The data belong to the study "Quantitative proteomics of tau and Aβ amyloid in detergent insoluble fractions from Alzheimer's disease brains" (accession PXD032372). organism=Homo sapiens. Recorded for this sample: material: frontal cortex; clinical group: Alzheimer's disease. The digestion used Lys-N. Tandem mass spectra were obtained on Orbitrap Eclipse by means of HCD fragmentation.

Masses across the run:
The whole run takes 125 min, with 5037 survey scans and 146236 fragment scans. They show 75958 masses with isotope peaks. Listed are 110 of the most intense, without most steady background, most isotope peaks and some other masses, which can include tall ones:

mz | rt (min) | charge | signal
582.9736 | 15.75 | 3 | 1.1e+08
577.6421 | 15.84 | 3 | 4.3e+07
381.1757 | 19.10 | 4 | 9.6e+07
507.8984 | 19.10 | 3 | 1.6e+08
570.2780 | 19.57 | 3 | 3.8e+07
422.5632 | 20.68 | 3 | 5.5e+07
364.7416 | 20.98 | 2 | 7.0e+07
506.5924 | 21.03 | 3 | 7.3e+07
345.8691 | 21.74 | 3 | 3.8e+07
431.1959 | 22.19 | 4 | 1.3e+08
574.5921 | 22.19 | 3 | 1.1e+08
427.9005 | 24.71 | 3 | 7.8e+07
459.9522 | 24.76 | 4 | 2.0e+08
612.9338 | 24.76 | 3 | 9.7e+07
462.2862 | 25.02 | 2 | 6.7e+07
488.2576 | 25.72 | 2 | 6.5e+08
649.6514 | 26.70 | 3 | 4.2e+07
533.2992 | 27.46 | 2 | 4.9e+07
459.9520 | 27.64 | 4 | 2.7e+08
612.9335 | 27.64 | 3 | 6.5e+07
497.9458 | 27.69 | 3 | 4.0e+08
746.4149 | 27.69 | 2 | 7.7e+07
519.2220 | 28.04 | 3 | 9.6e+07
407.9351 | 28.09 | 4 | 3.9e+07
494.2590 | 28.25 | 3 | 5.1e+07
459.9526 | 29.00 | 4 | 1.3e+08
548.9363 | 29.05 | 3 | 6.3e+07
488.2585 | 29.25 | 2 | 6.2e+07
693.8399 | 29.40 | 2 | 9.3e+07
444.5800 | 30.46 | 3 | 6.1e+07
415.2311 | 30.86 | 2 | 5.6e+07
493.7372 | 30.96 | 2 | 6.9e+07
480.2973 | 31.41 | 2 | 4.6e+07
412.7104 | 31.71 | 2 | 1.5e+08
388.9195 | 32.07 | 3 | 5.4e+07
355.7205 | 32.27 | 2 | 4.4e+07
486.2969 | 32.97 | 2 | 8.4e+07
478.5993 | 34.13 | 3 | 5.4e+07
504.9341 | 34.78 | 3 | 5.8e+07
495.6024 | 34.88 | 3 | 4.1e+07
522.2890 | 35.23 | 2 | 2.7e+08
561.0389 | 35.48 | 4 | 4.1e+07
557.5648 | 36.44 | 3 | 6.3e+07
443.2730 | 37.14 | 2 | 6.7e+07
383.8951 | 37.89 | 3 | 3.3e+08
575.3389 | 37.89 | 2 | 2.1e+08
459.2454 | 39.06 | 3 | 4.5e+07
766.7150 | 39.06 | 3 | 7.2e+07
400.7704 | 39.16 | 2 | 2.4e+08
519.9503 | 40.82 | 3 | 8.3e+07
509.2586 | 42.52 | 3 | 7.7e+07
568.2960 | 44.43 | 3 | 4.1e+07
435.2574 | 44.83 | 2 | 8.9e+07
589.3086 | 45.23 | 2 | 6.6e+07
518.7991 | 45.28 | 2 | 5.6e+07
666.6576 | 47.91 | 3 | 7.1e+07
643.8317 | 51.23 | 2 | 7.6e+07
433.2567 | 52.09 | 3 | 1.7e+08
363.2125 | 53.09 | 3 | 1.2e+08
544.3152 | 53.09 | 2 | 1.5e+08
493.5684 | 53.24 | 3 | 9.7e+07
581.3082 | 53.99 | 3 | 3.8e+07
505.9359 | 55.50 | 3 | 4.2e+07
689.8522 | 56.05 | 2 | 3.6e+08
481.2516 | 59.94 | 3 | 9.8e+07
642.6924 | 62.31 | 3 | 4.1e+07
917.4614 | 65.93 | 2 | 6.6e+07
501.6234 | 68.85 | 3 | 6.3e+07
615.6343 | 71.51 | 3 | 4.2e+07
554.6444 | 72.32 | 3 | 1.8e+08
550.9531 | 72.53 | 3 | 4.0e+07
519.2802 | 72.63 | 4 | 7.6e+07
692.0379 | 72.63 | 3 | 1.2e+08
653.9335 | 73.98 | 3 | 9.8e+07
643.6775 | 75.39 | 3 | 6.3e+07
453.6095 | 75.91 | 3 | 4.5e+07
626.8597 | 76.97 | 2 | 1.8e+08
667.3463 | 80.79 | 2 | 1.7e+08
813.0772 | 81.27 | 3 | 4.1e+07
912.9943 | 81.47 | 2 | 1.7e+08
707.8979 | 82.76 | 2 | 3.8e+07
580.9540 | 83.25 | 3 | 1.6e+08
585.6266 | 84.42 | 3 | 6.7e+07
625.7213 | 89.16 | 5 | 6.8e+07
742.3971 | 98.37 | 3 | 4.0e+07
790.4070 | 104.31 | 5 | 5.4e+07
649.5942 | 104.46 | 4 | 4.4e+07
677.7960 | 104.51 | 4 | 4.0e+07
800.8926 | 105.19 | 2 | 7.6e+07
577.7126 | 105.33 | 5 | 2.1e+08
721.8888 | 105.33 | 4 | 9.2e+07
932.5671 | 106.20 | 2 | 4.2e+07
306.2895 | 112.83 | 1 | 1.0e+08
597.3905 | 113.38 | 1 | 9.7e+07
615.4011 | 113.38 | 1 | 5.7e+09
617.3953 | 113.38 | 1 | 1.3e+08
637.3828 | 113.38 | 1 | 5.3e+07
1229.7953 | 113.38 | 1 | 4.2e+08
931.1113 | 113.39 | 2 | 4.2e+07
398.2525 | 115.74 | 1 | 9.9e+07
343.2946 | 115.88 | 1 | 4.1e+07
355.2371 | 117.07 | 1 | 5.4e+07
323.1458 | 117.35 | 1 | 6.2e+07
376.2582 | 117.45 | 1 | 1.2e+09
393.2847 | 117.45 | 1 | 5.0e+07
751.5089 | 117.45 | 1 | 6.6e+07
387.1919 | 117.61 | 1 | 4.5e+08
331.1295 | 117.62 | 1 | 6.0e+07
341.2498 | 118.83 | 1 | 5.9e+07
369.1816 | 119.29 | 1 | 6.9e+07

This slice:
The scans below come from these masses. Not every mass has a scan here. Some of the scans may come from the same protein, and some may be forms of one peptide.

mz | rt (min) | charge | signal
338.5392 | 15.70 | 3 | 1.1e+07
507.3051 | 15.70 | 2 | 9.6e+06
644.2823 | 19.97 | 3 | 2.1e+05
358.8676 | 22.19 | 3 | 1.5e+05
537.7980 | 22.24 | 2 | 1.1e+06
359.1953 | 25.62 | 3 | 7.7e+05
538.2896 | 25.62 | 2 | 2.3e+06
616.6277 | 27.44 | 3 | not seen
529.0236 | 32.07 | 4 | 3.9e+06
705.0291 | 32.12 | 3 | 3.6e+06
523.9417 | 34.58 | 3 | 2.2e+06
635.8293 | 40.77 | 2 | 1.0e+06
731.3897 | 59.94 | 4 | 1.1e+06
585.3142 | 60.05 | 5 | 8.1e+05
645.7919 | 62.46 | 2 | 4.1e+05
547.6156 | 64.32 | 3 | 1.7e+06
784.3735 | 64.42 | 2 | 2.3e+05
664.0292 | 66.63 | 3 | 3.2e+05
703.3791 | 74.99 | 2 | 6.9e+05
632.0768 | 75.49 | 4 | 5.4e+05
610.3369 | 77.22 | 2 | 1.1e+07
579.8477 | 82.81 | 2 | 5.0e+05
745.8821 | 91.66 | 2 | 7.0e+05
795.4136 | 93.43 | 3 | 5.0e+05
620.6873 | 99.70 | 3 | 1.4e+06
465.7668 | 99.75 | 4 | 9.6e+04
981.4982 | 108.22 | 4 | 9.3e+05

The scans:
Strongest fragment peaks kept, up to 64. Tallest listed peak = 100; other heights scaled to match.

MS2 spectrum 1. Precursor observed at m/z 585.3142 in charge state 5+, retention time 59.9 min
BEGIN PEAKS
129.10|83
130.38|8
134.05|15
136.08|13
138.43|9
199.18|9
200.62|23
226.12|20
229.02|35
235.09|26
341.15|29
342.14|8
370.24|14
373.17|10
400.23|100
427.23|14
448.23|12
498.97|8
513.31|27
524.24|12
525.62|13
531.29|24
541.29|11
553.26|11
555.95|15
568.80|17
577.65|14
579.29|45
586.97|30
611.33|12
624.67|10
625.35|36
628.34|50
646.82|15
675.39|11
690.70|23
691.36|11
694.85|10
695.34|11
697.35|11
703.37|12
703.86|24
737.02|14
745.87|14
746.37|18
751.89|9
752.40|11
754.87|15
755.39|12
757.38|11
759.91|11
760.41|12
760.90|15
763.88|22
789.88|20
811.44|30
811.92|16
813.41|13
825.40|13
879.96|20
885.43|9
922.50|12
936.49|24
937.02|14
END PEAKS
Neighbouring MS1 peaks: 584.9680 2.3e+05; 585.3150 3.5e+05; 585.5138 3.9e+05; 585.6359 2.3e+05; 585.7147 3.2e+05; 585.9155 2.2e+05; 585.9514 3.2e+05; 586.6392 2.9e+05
Leading candidate: KQLPSAGPDKNLVTGDHIPTPQDLPQR (strong)
Protein: Alpha-endosulfine (ENSA, O43768)
Peaks accounted for: y3 at 400.23; y3^2 at 200.62; y4 at 513.31; y5 at 628.34; y7^2 at 427.23; b3 at 370.24; b11^2 at 568.80; b12^2 at 625.35; b16^2 at 811.44; b16^3 at 541.29; b17^2 at 879.96; b17^3 at 586.97; b18^2 at 936.49; b18^3 at 624.67; b20^3 at 690.70; int. AGP at 226.12; int. PQD at 341.15; int. VTGD at 373.17

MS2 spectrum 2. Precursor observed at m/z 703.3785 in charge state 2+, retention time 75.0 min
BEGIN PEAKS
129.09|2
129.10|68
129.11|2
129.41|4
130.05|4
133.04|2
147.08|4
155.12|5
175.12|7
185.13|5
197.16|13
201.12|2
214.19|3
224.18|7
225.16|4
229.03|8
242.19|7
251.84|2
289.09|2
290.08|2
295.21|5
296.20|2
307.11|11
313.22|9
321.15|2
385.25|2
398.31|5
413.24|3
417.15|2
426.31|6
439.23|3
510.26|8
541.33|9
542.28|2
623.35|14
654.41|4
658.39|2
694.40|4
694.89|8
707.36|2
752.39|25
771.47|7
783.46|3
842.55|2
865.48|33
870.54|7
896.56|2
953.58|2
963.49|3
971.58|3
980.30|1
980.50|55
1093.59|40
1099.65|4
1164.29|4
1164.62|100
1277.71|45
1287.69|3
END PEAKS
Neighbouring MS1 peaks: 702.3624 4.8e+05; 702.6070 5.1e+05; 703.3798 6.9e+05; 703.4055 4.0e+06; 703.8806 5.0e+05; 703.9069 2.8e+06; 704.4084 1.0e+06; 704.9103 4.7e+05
Leading candidate: KPLFTALVTQC[Carbamidomethyl]Q (strong)
Protein: NAD(P)H-hydrate epimerase (NAXE, Q8NCW5)
Peaks accounted for: y1 at 147.08; y2 at 307.11; b6 at 658.39; b7 at 771.47; b8 at 870.54; b9 at 971.58; b10 at 1099.65; y1-17 at 130.05; y2-18 at 289.09; y2-17 at 290.08; y3-18 at 417.15; b9-18 at 953.58; a8 at 842.55; imm. C(cam) at 133.04
Further peaks fit a co-eluting peptide: KLALDIEIATYR, charge 2, m/z 703.40; its peaks: y1 at 175.12; b2 at 242.19; b3 at 313.22; b4 at 426.31; y3 at 439.23; y4 at 510.26; b5 at 541.33; y5 at 623.35; b6 at 654.41; y6 at 752.39; b7 at 783.46; y7 at 865.48; y8 at 980.50; y9 at 1093.59; y10 at 1164.62; y11 at 1277.71

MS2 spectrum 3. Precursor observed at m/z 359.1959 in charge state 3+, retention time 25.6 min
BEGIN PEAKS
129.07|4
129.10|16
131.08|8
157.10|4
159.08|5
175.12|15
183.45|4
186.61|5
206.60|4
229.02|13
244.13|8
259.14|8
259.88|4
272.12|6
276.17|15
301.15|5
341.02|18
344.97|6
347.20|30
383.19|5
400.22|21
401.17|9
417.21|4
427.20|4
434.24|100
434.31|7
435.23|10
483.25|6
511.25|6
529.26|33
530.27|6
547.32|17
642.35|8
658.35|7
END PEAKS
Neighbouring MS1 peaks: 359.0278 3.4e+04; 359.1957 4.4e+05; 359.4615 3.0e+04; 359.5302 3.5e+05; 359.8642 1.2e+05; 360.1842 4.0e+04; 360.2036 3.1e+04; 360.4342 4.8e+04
Leading candidate: KN[Deamidated]GVELSATR (very strong)
Protein: Neuroplastin (NPTN, Q9Y639)
Peaks accounted for: y1 at 175.12; y2 at 276.17; y3 at 347.20; y4 at 434.24; y5 at 547.32; b2 at 244.13; b3 at 301.15; b4 at 400.22; b5 at 529.26; b6 at 642.35; y2-17 at 259.14; y4-17 at 417.21; y6-18 at 658.35; b4-17 at 383.19; b5-18 at 511.25; int. SA-28 at 131.08; int. SA at 159.08; int. N[Deamidated]GV at 272.12; int. N[Deamidated]GVE at 401.17

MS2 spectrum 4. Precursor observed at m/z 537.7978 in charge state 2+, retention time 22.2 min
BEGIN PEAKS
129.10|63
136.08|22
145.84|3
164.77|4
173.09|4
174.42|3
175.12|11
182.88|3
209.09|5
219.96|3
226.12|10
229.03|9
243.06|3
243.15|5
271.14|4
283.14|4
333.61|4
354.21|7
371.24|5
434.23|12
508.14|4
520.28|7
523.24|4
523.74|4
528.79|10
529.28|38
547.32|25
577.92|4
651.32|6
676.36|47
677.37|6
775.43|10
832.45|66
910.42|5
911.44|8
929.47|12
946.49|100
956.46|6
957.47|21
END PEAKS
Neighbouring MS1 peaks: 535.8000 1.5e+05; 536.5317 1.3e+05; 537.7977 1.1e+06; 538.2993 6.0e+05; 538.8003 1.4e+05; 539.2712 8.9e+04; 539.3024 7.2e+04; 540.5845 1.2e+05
Compared with scan 3, the neutral mass is about 0.98 Da lighter. Recurring here: scan 3's y1, y4 and y5. Moved by the same mass: scan 3's b2 to 243.15.
Leading candidate: KNGVELSATR (very strong)
Protein: Neuroplastin (NPTN, Q9Y639)
Peaks accounted for: y1 at 175.12; y4 at 434.23; y5 at 547.32; y6 at 676.36; y7 at 775.43; y8 at 832.45; y9 at 946.49; b2 at 243.15; y9-17 at 929.47; b2-17 at 226.12; b3-17 at 283.14; precursor-18^2 at 528.79; precursor-17^2 at 529.28; int. AT at 173.09; int. NGV at 271.14

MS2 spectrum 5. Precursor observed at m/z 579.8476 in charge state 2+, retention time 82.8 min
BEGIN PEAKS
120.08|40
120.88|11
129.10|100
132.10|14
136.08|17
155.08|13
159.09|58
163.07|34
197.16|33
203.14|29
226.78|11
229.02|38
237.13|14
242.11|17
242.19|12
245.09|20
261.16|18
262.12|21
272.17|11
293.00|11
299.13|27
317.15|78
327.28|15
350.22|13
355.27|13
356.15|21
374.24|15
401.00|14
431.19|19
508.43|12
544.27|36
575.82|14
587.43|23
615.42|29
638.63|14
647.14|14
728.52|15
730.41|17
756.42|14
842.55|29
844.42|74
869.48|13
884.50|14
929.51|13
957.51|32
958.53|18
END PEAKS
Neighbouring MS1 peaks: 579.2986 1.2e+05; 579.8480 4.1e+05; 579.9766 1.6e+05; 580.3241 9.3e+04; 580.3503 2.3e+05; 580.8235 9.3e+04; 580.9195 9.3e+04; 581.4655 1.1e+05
Leading candidate: KIIFIIGGPGSG (very strong)
Protein: Adenylate kinase isoenzyme 5 (AK5, Q9Y6K8)
Peaks accounted for: y2 at 163.07; y4 at 317.15; y6 at 431.19; y7 at 544.27; b2 at 242.19; b3 at 355.27; b5 at 615.42; b6 at 728.52; b8 at 842.55; y4-18 at 299.13; y5-18 at 356.15; a3 at 327.28; a5 at 587.43; int. PGS at 242.11; int. IIF at 374.24; imm. F at 120.08

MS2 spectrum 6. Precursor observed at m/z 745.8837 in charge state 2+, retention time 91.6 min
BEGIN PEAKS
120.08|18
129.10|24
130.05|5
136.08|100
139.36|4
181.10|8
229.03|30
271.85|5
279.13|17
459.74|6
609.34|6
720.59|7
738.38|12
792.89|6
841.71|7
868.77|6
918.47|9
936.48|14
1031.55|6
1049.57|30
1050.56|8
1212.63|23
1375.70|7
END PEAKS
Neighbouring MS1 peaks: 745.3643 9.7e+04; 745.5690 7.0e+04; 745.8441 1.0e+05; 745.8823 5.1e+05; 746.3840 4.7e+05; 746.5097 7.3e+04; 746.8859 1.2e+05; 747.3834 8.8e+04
Leading candidate: KLFGYEPTIYYP (very strong)
Protein: NAD(P)H-hydrate epimerase (NAXE, Q8NCW5)
Peaks accounted for: y2 at 279.13; b5 at 609.34; b6 at 738.38; b8 at 936.48; b9 at 1049.57; b10 at 1212.63; b11 at 1375.70; b8-18 at 918.47; b8-18^2 at 459.74; b9-18 at 1031.55; imm. F at 120.08; imm. Y at 136.08

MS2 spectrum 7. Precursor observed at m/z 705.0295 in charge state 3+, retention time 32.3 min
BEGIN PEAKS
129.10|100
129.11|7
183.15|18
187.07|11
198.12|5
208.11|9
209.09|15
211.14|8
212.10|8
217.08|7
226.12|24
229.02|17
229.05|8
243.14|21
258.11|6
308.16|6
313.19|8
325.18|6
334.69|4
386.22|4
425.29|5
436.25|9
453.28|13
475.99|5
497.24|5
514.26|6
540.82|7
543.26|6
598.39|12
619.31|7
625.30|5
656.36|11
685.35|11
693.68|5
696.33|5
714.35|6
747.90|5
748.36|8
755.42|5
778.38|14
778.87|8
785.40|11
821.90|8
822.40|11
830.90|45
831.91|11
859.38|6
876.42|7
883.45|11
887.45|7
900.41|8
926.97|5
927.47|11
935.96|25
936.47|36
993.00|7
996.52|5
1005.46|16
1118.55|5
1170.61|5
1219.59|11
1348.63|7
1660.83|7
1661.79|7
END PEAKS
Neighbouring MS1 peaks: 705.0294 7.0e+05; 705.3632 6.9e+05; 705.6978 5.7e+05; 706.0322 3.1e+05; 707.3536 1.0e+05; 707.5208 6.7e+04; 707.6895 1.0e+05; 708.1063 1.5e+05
Leading candidate: KNPLPSKETIEQEKQAGES (very strong)
Protein: Thymosin beta-4 (TMSB4X, P62328)
Peaks accounted for: y6 at 619.31; y7 at 748.36; y8 at 876.42; y9 at 1005.46; y10 at 1118.55; y11 at 1219.59; y12 at 1348.63; y15 at 1660.83; y15^2 at 830.90; y16^2 at 887.45; y17^2 at 935.96; y18^2 at 993.00; b2 at 243.14; b4 at 453.28; b13^2 at 747.90; y2-18 at 217.08; y8-17 at 859.38; y15-18^2 at 821.90; y15-17^2 at 822.40; y17-18^2 at 926.97; y17-17^2 at 927.47; b2-17 at 226.12; b4-17 at 436.25; a4 at 425.29; int. AGE at 258.11; int. PSK at 313.19; int. QEKQ at 514.26

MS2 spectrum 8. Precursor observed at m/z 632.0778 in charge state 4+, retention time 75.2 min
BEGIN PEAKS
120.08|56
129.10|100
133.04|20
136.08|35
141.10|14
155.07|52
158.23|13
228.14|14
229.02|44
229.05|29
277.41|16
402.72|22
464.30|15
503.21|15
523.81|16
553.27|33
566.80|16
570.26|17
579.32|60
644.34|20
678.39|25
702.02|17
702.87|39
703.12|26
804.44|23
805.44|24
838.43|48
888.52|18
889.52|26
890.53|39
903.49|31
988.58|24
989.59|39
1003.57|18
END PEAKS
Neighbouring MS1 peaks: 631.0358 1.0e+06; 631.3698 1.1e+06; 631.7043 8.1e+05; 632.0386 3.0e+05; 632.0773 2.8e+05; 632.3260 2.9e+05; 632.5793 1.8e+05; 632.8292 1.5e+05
Leading candidate: KKYQLNLPPYPDTEC[Carbamidomethyl]VYRLQ (strong)
Protein: NAD(P)H-hydrate epimerase (NAXE, Q8NCW5)
Peaks accounted for: y4 at 579.32; y5 at 678.39; y6 at 838.43; b2^2 at 129.10; b7 at 888.52; imm. C(cam) at 133.04; imm. Y at 136.08

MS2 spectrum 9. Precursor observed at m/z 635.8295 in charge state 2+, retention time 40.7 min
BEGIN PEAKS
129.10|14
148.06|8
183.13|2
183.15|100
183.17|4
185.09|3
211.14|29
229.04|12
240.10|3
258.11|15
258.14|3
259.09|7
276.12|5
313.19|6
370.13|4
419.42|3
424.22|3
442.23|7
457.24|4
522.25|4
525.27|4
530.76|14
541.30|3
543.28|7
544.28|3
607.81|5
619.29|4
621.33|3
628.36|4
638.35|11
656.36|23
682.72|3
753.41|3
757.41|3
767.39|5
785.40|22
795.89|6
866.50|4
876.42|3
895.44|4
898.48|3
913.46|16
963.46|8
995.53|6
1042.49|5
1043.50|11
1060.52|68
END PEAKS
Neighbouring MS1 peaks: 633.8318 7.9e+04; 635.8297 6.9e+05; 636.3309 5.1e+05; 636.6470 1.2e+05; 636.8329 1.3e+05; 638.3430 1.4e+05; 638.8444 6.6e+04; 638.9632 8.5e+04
Leading candidate: PLPSKETIEQE (very strong)
Protein: Thymosin beta-4 (TMSB4X, P62328)
Peaks accounted for: y1 at 148.06; y2 at 276.12; y5 at 619.29; y7 at 876.42; y8 at 963.46; y9 at 1060.52; y9^2 at 530.76; b2 at 211.14; b7 at 753.41; b8 at 866.50; b9 at 995.53; y2-18 at 258.11; y2-17 at 259.09; y9-18 at 1042.49; y9-17 at 1043.50; y9-17^2 at 522.25; a2 at 183.15; int. PS at 185.09; int. PSK at 313.19; int. PSKE at 442.23; int. PSKET at 543.28; int. PSKETI at 656.36

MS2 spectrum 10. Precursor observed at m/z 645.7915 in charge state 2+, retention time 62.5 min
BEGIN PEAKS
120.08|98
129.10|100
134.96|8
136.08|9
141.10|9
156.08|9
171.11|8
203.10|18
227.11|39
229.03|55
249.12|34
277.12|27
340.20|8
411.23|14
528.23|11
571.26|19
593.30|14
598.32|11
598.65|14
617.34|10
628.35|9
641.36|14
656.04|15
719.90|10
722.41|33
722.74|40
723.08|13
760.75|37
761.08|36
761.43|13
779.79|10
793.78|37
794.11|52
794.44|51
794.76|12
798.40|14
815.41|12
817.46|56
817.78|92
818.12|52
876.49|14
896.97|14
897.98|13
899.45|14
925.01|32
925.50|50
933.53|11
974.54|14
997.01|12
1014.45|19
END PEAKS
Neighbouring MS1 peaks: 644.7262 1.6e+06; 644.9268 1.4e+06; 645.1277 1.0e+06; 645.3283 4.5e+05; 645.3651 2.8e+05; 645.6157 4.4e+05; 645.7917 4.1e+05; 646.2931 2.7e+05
Leading candidate: FEDTNLC[Carbamidomethyl]AIHA (very strong)
Protein: Histone H3.3 (H3-3A, P84243) (or a close relative)
Peaks accounted for: y2 at 227.11; y3 at 340.20; y4 at 411.23; y5 at 571.26; y7 at 798.40; y8 at 899.45; y9 at 1014.45; b2 at 277.12; a2 at 249.12; imm. F at 120.08

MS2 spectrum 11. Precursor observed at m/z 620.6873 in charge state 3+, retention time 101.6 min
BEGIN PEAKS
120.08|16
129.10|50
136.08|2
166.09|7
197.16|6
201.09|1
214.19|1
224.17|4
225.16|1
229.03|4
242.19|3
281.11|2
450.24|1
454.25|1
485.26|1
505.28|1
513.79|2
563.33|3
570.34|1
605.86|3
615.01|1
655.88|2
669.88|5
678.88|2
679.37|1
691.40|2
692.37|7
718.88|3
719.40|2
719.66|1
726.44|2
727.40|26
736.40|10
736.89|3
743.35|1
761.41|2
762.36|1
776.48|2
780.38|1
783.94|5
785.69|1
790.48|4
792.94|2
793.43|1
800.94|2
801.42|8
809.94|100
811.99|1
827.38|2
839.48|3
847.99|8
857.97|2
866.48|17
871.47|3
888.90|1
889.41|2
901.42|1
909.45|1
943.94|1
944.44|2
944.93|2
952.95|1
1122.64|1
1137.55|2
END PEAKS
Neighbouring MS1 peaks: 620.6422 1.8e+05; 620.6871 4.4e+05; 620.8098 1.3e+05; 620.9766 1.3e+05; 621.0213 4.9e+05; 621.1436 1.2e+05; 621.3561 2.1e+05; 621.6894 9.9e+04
Leading candidate: KLPFQRLVREIAQDF (strong)
Protein: Histone H3.3 (H3-3A, P84243) (or a close relative)
Peaks accounted for: y1 at 166.09; y2 at 281.11; y12^2 at 761.41; y13^2 at 809.94; y14^2 at 866.48; b2 at 242.19; b13^2 at 790.48; b14^2 at 847.99; y11-18^2 at 678.88; y11-17^2 at 679.37; y13-18^2 at 800.94; y13-17^2 at 801.42; y14-17^2 at 857.97; b2-18 at 224.17; b2-17 at 225.16; a2 at 214.19; precursor-17^3 at 615.01; imm. F at 120.08

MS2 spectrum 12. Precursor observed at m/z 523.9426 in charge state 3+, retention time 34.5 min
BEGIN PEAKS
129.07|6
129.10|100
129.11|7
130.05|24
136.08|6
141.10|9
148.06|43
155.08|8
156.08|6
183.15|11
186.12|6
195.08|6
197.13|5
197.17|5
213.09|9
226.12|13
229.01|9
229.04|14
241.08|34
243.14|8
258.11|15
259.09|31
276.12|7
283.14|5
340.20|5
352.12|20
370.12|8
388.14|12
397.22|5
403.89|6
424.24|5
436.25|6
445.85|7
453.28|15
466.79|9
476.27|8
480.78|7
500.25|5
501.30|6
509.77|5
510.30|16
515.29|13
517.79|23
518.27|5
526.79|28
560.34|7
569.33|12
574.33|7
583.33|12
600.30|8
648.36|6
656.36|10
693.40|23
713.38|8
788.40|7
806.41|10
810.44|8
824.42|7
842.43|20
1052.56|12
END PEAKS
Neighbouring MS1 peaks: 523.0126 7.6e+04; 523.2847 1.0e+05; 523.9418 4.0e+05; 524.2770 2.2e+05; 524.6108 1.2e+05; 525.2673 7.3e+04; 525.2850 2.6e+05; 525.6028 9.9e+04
Leading candidate: KNPLPSK[Carbamidomethyl]ETIEQE (very weak); alternatively KNPLPSKE[Carbamidomethyl]TIEQE (very weak)
The peaks do not settle the modification site.
Protein: Thymosin beta-4 (TMSB4X, P62328), if the peptide is right
Peaks accounted for, taking the likeliest candidate: y1 at 148.06; y2 at 276.12; b2 at 243.14; b3 at 340.20; b4 at 453.28; b8^2 at 476.27; b9 at 1052.56; b9^2 at 526.79; b10^2 at 583.33; y1-18 at 130.05; y2-18 at 258.11; y2-17 at 259.09; y3-17 at 388.14; b2-17 at 226.12; b4-17 at 436.25; b9-18^2 at 517.79; b10-18^2 at 574.33; precursor-17^3 at 518.27; int. PSK[Carbamidomethyl]ET at 600.30; int. PSK[Carbamidomethyl]ETI at 713.38

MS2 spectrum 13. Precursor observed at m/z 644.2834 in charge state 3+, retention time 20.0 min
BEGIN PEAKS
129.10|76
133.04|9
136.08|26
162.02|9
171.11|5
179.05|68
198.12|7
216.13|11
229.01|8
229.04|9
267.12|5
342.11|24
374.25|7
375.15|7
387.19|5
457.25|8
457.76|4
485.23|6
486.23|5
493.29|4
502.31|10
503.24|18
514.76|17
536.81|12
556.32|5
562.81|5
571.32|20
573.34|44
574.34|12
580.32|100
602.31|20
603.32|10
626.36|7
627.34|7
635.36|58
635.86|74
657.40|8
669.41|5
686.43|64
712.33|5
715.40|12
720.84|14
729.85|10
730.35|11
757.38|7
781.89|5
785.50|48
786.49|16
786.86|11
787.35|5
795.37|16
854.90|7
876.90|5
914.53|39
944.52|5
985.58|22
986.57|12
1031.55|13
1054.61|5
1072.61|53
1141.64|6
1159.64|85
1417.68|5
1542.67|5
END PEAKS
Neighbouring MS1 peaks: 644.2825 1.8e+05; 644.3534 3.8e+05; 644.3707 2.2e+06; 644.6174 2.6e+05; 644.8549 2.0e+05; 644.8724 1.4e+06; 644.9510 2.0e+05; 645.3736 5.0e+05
Leading candidate: KRSENKNEGQDATMYC[Carbamidomethyl] (weak)
Protein: Neuroplastin (NPTN, Q9Y639), if the peptide is right
Peaks accounted for: y1 at 179.05; y2 at 342.11; b13^2 at 729.85; b14^2 at 795.37; b15^2 at 876.90; b8-17^2 at 485.23; b13-18^2 at 720.84; b14-17^2 at 786.86; imm. C(cam) at 133.04; imm. Y at 136.08; b13^2 isotope at 730.35
Further peaks fit a co-eluting peptide: KSSAEVIAQARK, charge 2, m/z 644.37; its peaks: b2 at 216.13; y4 at 502.31; b5 at 503.24; y5 at 573.34; b6 at 602.31; y6 at 686.43; b7 at 715.40; y7 at 785.50; y8 at 914.53; y10 at 1072.61; y11 at 1159.64

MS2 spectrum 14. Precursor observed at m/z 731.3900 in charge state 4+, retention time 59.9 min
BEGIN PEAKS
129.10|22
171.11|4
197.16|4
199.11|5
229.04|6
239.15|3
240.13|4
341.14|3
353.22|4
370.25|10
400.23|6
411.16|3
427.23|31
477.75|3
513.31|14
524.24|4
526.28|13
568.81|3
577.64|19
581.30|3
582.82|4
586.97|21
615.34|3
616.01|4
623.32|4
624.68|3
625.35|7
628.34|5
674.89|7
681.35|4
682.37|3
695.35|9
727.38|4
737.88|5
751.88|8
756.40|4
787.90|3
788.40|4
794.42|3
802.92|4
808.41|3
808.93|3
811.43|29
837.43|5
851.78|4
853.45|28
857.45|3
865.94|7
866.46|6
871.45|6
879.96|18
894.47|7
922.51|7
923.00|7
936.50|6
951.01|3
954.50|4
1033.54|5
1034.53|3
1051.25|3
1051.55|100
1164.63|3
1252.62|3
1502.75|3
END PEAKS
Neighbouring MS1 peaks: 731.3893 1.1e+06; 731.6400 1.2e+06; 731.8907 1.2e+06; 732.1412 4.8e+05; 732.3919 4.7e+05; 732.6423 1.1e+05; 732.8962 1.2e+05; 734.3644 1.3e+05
Same neutral mass as scan 1, at another charge and at about the same time. The peaks in common include scan 1's b17^2, b17^3, b18^2, b18^3, y3, y4, y5 and y7^2.
Leading candidate: KQLPSAGPDKNLVTGDHIPTPQDLPQR (very strong)
Protein: Alpha-endosulfine (ENSA, O43768)
Peaks accounted for: y3 at 400.23; y4 at 513.31; y5 at 628.34; y6 at 756.40; y7 at 853.45; y7^2 at 427.23; y8 at 954.50; y8^2 at 477.75; y9 at 1051.55; y9^2 at 526.28; y10 at 1164.63; y10^2 at 582.82; y14^2 at 787.90; y15^2 at 837.43; y17^2 at 951.01; y24^3 at 851.78; b3 at 370.25; b9 at 894.47; b11^2 at 568.81; b12^2 at 625.35; b13^2 at 674.89; b16^2 at 811.43; b17^2 at 879.96; b17^3 at 586.97; b18^2 at 936.50; b18^3 at 624.68; y9-18 at 1033.54; y9-17 at 1034.53; b2-18 at 239.15; b2-17 at 240.13; b3-17 at 353.22; b16-17^2 at 802.92; b17-17^2 at 871.45; int. PT-28 at 171.11; int. PT at 199.11; int. TGDH at 411.16; y14^2 isotope at 788.40

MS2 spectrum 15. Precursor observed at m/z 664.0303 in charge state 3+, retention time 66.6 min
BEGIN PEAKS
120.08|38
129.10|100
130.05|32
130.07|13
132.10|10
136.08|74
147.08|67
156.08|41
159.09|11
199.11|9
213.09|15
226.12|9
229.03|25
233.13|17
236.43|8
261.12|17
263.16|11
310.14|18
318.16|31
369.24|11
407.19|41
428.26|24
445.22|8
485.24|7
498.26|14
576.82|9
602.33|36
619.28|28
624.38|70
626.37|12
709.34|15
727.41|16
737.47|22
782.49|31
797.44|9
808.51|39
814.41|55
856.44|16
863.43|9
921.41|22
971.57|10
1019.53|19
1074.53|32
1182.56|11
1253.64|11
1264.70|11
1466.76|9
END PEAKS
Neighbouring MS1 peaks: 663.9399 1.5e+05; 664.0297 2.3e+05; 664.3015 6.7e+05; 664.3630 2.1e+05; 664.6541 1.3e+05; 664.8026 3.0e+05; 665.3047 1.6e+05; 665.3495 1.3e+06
Leading candidate: RASIPVIAYYETKTQLH (very strong)
Protein: Adenylate kinase isoenzyme 5 (AK5, Q9Y6K8)
Peaks accounted for: y1 at 156.08; y4 at 498.26; y5 at 626.37; y6 at 727.41; y7 at 856.44; y8 at 1019.53; y9 at 1182.56; y10 at 1253.64; b4 at 428.26; b5^2 at 263.16; b6 at 624.38; b7 at 737.47; b7^2 at 369.24; b8 at 808.51; b9 at 971.57; b14^2 at 797.44; imm. Y at 136.08

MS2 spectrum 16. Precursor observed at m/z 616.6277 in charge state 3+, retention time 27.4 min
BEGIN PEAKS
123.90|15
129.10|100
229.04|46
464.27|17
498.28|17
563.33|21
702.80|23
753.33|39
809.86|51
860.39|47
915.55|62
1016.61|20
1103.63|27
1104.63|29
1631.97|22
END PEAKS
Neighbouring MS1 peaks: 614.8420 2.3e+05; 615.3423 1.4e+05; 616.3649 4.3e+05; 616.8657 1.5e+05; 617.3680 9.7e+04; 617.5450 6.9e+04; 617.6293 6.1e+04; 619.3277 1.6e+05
Leading candidate: KTLTDEVNSPDSDRRD (strong)
Protein: SWI/SNF complex subunit SMARCC2 (SMARCC2, Q8TAQ2)
Peaks accounted for: y7 at 860.39; y12^2 at 702.80; y13^2 at 753.33; y14^2 at 809.86

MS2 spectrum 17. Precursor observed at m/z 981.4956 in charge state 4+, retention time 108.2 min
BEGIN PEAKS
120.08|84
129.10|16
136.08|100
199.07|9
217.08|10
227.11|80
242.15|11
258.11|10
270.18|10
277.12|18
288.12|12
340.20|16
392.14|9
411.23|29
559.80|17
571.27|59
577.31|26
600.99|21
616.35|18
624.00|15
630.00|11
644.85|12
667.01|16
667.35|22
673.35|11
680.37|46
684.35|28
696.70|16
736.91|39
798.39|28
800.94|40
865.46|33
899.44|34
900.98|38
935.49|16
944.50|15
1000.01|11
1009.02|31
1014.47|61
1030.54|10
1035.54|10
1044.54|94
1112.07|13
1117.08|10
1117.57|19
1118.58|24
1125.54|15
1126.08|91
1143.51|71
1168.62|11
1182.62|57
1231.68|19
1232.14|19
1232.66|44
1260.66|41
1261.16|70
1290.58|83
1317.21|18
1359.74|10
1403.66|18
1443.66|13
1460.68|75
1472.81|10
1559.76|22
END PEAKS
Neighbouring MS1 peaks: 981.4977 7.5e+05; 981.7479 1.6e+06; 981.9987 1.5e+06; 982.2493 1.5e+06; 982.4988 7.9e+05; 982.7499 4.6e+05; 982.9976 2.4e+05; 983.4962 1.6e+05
Compared with scan 10, the neutral mass is about 2632.38 Da heavier. The peaks in common include that scan's y2, y3, y4, y5, y7, y8 and y9.
Leading candidate: KTDLRFQSAAIGALQEASEAYLVGLFEDTNLC[Carbamidomethyl]AIHA (very strong)
Protein: Histone H3.3 (H3-3A, P84243)
Peaks accounted for: y2 at 227.11; y3 at 340.20; y4 at 411.23; y5 at 571.27; y6 at 684.35; y7 at 798.39; y8 at 899.44; y9 at 1014.47; y10 at 1143.51; y11 at 1290.58; y12 at 1403.66; y13 at 1460.68; y14 at 1559.76; b10^2 at 559.80; b11 at 1231.68; b11^2 at 616.35; b12^2 at 644.85; b13 at 1359.74; b13^2 at 680.37; b14 at 1472.81; b14^2 at 736.91; b15^2 at 800.94; b16^2 at 865.46; b16^3 at 577.31; b17^2 at 900.98; b17^3 at 600.99; b18^2 at 944.50; b18^3 at 630.00; b19^2 at 1009.02; b20^2 at 1044.54; b20^3 at 696.70; b21^2 at 1126.08; b22^2 at 1182.62; b23^2 at 1232.14; b24^2 at 1260.66; b25^2 at 1317.21; y13-17 at 1443.66; b18-18^2 at 935.49; b19-18^2 at 1000.01; b20-18^2 at 1035.54; int. TD-18 at 199.07; int. TD at 217.08; int. LQ at 242.15; int. QE at 258.11; int. LVG at 270.18; int. FE at 277.12; int. EAS at 288.12; int. FED at 392.14; imm. F at 120.08; imm. Y at 136.08; b24^2 isotope at 1261.16

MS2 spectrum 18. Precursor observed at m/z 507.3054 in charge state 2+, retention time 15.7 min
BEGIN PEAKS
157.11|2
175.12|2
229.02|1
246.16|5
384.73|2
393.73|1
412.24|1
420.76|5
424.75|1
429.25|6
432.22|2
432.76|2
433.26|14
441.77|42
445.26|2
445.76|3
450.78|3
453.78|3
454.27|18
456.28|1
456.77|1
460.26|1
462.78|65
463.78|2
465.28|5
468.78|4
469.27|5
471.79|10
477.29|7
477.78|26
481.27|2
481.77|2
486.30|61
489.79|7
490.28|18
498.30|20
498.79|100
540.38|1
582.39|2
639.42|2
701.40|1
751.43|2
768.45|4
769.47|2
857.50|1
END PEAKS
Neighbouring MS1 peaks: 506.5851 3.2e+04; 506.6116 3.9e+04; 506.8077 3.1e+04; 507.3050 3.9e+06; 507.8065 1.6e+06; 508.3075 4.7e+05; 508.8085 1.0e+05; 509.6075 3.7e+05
Leading candidate: RRIRGERA (strong); alternatively RRLRGEAR (very weak)
Different peptides fit this precursor.
Protein: Histone H3.3 (H3-3A, P84243) (or a close relative)
Peaks accounted for, taking the likeliest candidate: y2 at 246.16; y4 at 432.22; y6 at 701.40; y7 at 857.50; y7^2 at 429.25; b4 at 582.39; b5 at 639.42; b6 at 768.45; b6^2 at 384.73; b7^2 at 462.78; b6-17 at 751.43; b7-18^2 at 453.78; b7-17^2 at 454.27; precursor-18^2 at 498.30; precursor-17^2 at 498.79

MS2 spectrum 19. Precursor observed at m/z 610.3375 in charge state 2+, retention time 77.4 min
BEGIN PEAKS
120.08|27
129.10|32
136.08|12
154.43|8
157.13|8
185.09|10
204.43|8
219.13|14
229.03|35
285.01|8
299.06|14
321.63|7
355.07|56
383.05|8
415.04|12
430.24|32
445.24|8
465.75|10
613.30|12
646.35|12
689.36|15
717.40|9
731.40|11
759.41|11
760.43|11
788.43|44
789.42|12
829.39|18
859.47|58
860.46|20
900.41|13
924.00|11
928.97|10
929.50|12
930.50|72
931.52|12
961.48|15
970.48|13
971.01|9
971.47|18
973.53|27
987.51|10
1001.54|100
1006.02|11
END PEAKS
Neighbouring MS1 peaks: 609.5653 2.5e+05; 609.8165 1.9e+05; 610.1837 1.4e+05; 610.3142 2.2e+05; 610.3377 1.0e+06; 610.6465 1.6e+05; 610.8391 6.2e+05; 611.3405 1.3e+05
Leading candidate: KDFLAGGVAAAIS (strong)
Protein: ADP/ATP translocase 2 (SLC25A5, P05141)
Peaks accounted for: y2 at 219.13; b7 at 689.36; b8 at 788.43; b9 at 859.47; b9^2 at 430.24; b10 at 930.50; b10^2 at 465.75; b11 at 1001.54; imm. F at 120.08

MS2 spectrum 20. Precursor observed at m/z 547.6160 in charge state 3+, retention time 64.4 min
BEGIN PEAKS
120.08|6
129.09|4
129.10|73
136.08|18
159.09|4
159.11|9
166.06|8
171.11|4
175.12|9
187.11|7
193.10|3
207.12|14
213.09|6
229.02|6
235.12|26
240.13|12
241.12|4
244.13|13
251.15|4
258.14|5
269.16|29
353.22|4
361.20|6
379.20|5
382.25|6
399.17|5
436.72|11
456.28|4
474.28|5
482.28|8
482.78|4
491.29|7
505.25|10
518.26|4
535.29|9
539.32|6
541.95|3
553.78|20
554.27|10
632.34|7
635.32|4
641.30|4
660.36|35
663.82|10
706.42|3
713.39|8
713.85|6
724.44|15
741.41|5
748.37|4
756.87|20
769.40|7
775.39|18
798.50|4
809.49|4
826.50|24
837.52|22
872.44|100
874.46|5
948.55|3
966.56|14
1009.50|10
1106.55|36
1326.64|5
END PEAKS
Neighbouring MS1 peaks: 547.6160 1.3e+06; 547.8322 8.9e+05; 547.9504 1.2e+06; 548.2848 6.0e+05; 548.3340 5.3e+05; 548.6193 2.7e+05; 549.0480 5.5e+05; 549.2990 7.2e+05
Leading candidate: KSVGYPHPDWIWR (very strong)
Protein: Neuroplastin (NPTN, Q9Y639)
Peaks accounted for: y1 at 175.12; y2 at 361.20; y3 at 474.28; y4 at 660.36; y5 at 775.39; y6 at 872.44; y6^2 at 436.72; y7 at 1009.50; y7^2 at 505.25; y8 at 1106.55; y8^2 at 553.78; y10 at 1326.64; y10^2 at 663.82; y12^2 at 756.87; b5 at 535.29; b6 at 632.34; b7 at 769.40; b5-17 at 518.26; int. SV-28 at 159.11; int. SV at 187.11; int. PH-28 at 207.12; int. PD at 213.09; int. PH at 235.12; int. SVG at 244.13; int. PDW at 399.17; imm. Y at 136.08; imm. W at 159.09

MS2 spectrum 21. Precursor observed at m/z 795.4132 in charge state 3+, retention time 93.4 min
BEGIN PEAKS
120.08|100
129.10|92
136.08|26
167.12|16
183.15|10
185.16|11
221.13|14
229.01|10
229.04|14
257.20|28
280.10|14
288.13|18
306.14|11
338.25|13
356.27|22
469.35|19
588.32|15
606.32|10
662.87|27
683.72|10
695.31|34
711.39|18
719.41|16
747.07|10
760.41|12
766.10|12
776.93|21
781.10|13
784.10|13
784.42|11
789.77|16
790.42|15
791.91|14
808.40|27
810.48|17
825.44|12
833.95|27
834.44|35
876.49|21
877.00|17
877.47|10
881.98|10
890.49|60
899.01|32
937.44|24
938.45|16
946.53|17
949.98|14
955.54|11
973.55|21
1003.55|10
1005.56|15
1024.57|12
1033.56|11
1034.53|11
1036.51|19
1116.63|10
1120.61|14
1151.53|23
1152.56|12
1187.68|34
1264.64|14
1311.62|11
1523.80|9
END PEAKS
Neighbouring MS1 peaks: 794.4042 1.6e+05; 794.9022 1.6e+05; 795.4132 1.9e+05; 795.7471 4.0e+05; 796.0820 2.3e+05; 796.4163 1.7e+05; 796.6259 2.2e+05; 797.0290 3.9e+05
Leading candidate: KQIVAGVNYFLDVELGRTTC[Carbamidomethyl]T (strong)
Protein: Cystatin-C (CST3, P01034)
Peaks accounted for: y2 at 280.10; y6 at 695.31; y7 at 808.40; y8 at 937.44; y9 at 1036.51; y10 at 1151.53; y11 at 1264.64; b8 at 810.48; b9 at 973.55; b10 at 1120.61; b2-18^2 at 120.08; b9-18 at 955.54; imm. Y at 136.08

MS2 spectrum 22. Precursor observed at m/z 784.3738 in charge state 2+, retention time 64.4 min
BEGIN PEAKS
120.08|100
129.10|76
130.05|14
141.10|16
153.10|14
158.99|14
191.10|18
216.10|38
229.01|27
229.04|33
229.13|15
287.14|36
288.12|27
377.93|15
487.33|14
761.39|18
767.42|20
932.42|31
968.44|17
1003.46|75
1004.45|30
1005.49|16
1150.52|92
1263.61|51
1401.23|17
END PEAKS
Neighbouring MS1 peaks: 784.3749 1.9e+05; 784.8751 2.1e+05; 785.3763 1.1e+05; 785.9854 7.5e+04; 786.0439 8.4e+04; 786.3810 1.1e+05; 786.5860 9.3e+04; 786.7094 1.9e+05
Leading candidate: KTAC[Carbamidomethyl]NVEEAFINTA (strong)
Protein: Ras-related protein Rab-2B (RAB2B, Q8WUD1)
Peaks accounted for: y2 at 191.10; b8 at 932.42; b9 at 1003.46; b10 at 1150.52; b11 at 1263.61; y3-18 at 287.14; y3-17 at 288.12; int. NT at 216.10; imm. F at 120.08

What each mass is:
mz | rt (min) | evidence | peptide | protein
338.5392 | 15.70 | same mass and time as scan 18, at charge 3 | RRIRGERA | H3-3A (or a close relative)
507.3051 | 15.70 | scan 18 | RRIRGERA | H3-3A (or a close relative)
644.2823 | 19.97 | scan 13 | KRSENKNEGQDATMYC[Carbamidomethyl] (uncertain) | NPTN, if the peptide is right
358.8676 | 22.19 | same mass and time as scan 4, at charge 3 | KNGVELSATR | NPTN
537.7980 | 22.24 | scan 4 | KNGVELSATR | NPTN
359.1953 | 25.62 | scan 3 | KN[Deamidated]GVELSATR | NPTN
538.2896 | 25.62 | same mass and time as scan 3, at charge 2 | KN[Deamidated]GVELSATR | NPTN
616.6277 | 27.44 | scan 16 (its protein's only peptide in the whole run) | KTLTDEVNSPDSDRRD | SMARCC2 (rests on one peptide)
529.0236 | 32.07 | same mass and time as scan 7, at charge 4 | KNPLPSKETIEQEKQAGES | TMSB4X
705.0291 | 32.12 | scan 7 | KNPLPSKETIEQEKQAGES | TMSB4X
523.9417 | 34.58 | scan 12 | KNPLPSK[Carbamidomethyl]ETIEQE (only a guess) | TMSB4X, if the peptide is right
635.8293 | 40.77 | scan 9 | PLPSKETIEQE | TMSB4X
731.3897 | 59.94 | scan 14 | KQLPSAGPDKNLVTGDHIPTPQDLPQR | ENSA
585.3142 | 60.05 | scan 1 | KQLPSAGPDKNLVTGDHIPTPQDLPQR | ENSA
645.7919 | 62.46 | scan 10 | FEDTNLC[Carbamidomethyl]AIHA | H3-3A (or a close relative)
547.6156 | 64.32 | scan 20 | KSVGYPHPDWIWR | NPTN
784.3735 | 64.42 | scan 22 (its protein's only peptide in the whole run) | KTAC[Carbamidomethyl]NVEEAFINTA | RAB2B (rests on one peptide)
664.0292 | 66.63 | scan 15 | RASIPVIAYYETKTQLH | AK5
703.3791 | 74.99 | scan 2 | KPLFTALVTQC[Carbamidomethyl]Q | NAXE
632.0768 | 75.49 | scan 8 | KKYQLNLPPYPDTEC[Carbamidomethyl]VYRLQ | NAXE
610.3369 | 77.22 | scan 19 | KDFLAGGVAAAIS | SLC25A5
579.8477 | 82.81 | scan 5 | KIIFIIGGPGSG | AK5
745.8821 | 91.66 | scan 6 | KLFGYEPTIYYP | NAXE
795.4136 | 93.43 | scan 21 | KQIVAGVNYFLDVELGRTTC[Carbamidomethyl]T | CST3
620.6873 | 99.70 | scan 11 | KLPFQRLVREIAQDF | H3-3A (or a close relative)
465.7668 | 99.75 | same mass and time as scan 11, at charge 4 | KLPFQRLVREIAQDF | H3-3A (or a close relative)
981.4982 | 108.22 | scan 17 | KTDLRFQSAAIGALQEASEAYLVGLFEDTNLC[Carbamidomethyl]AIHA | H3-3A

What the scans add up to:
- Scans 2, 6 and 8: 3 peptides of NAD(P)H-hydrate epimerase (NAXE, Q8NCW5). These scans cover residues 132-143, 148-159 and 269-288 of its 288 residues.
- Scans 3, 4 and 20: 2 peptides of Neuroplastin (NPTN, Q9Y639). These scans cover residues 186-195 and 260-272 of its 398 residues. Scan 13 may belong here too.
- Scans 5 and 15: 2 peptides of Adenylate kinase isoenzyme 5 (AK5, Q9Y6K8). These scans cover residues 377-388 and 523-539 of its 562 residues.
- Scans 7 and 9: 2 peptides of Thymosin beta-4 (TMSB4X, P62328). These scans cover residues 26-44 of its 44 residues. Scan 12 may belong here too.
- Scans 10, 11, 17 and 18: 4 peptides of Histone H3.3 (H3-3A, P84243). These scans cover residues 65-115 and 129-136 of its 136 residues. 3 of the peptides could also come from a close relative.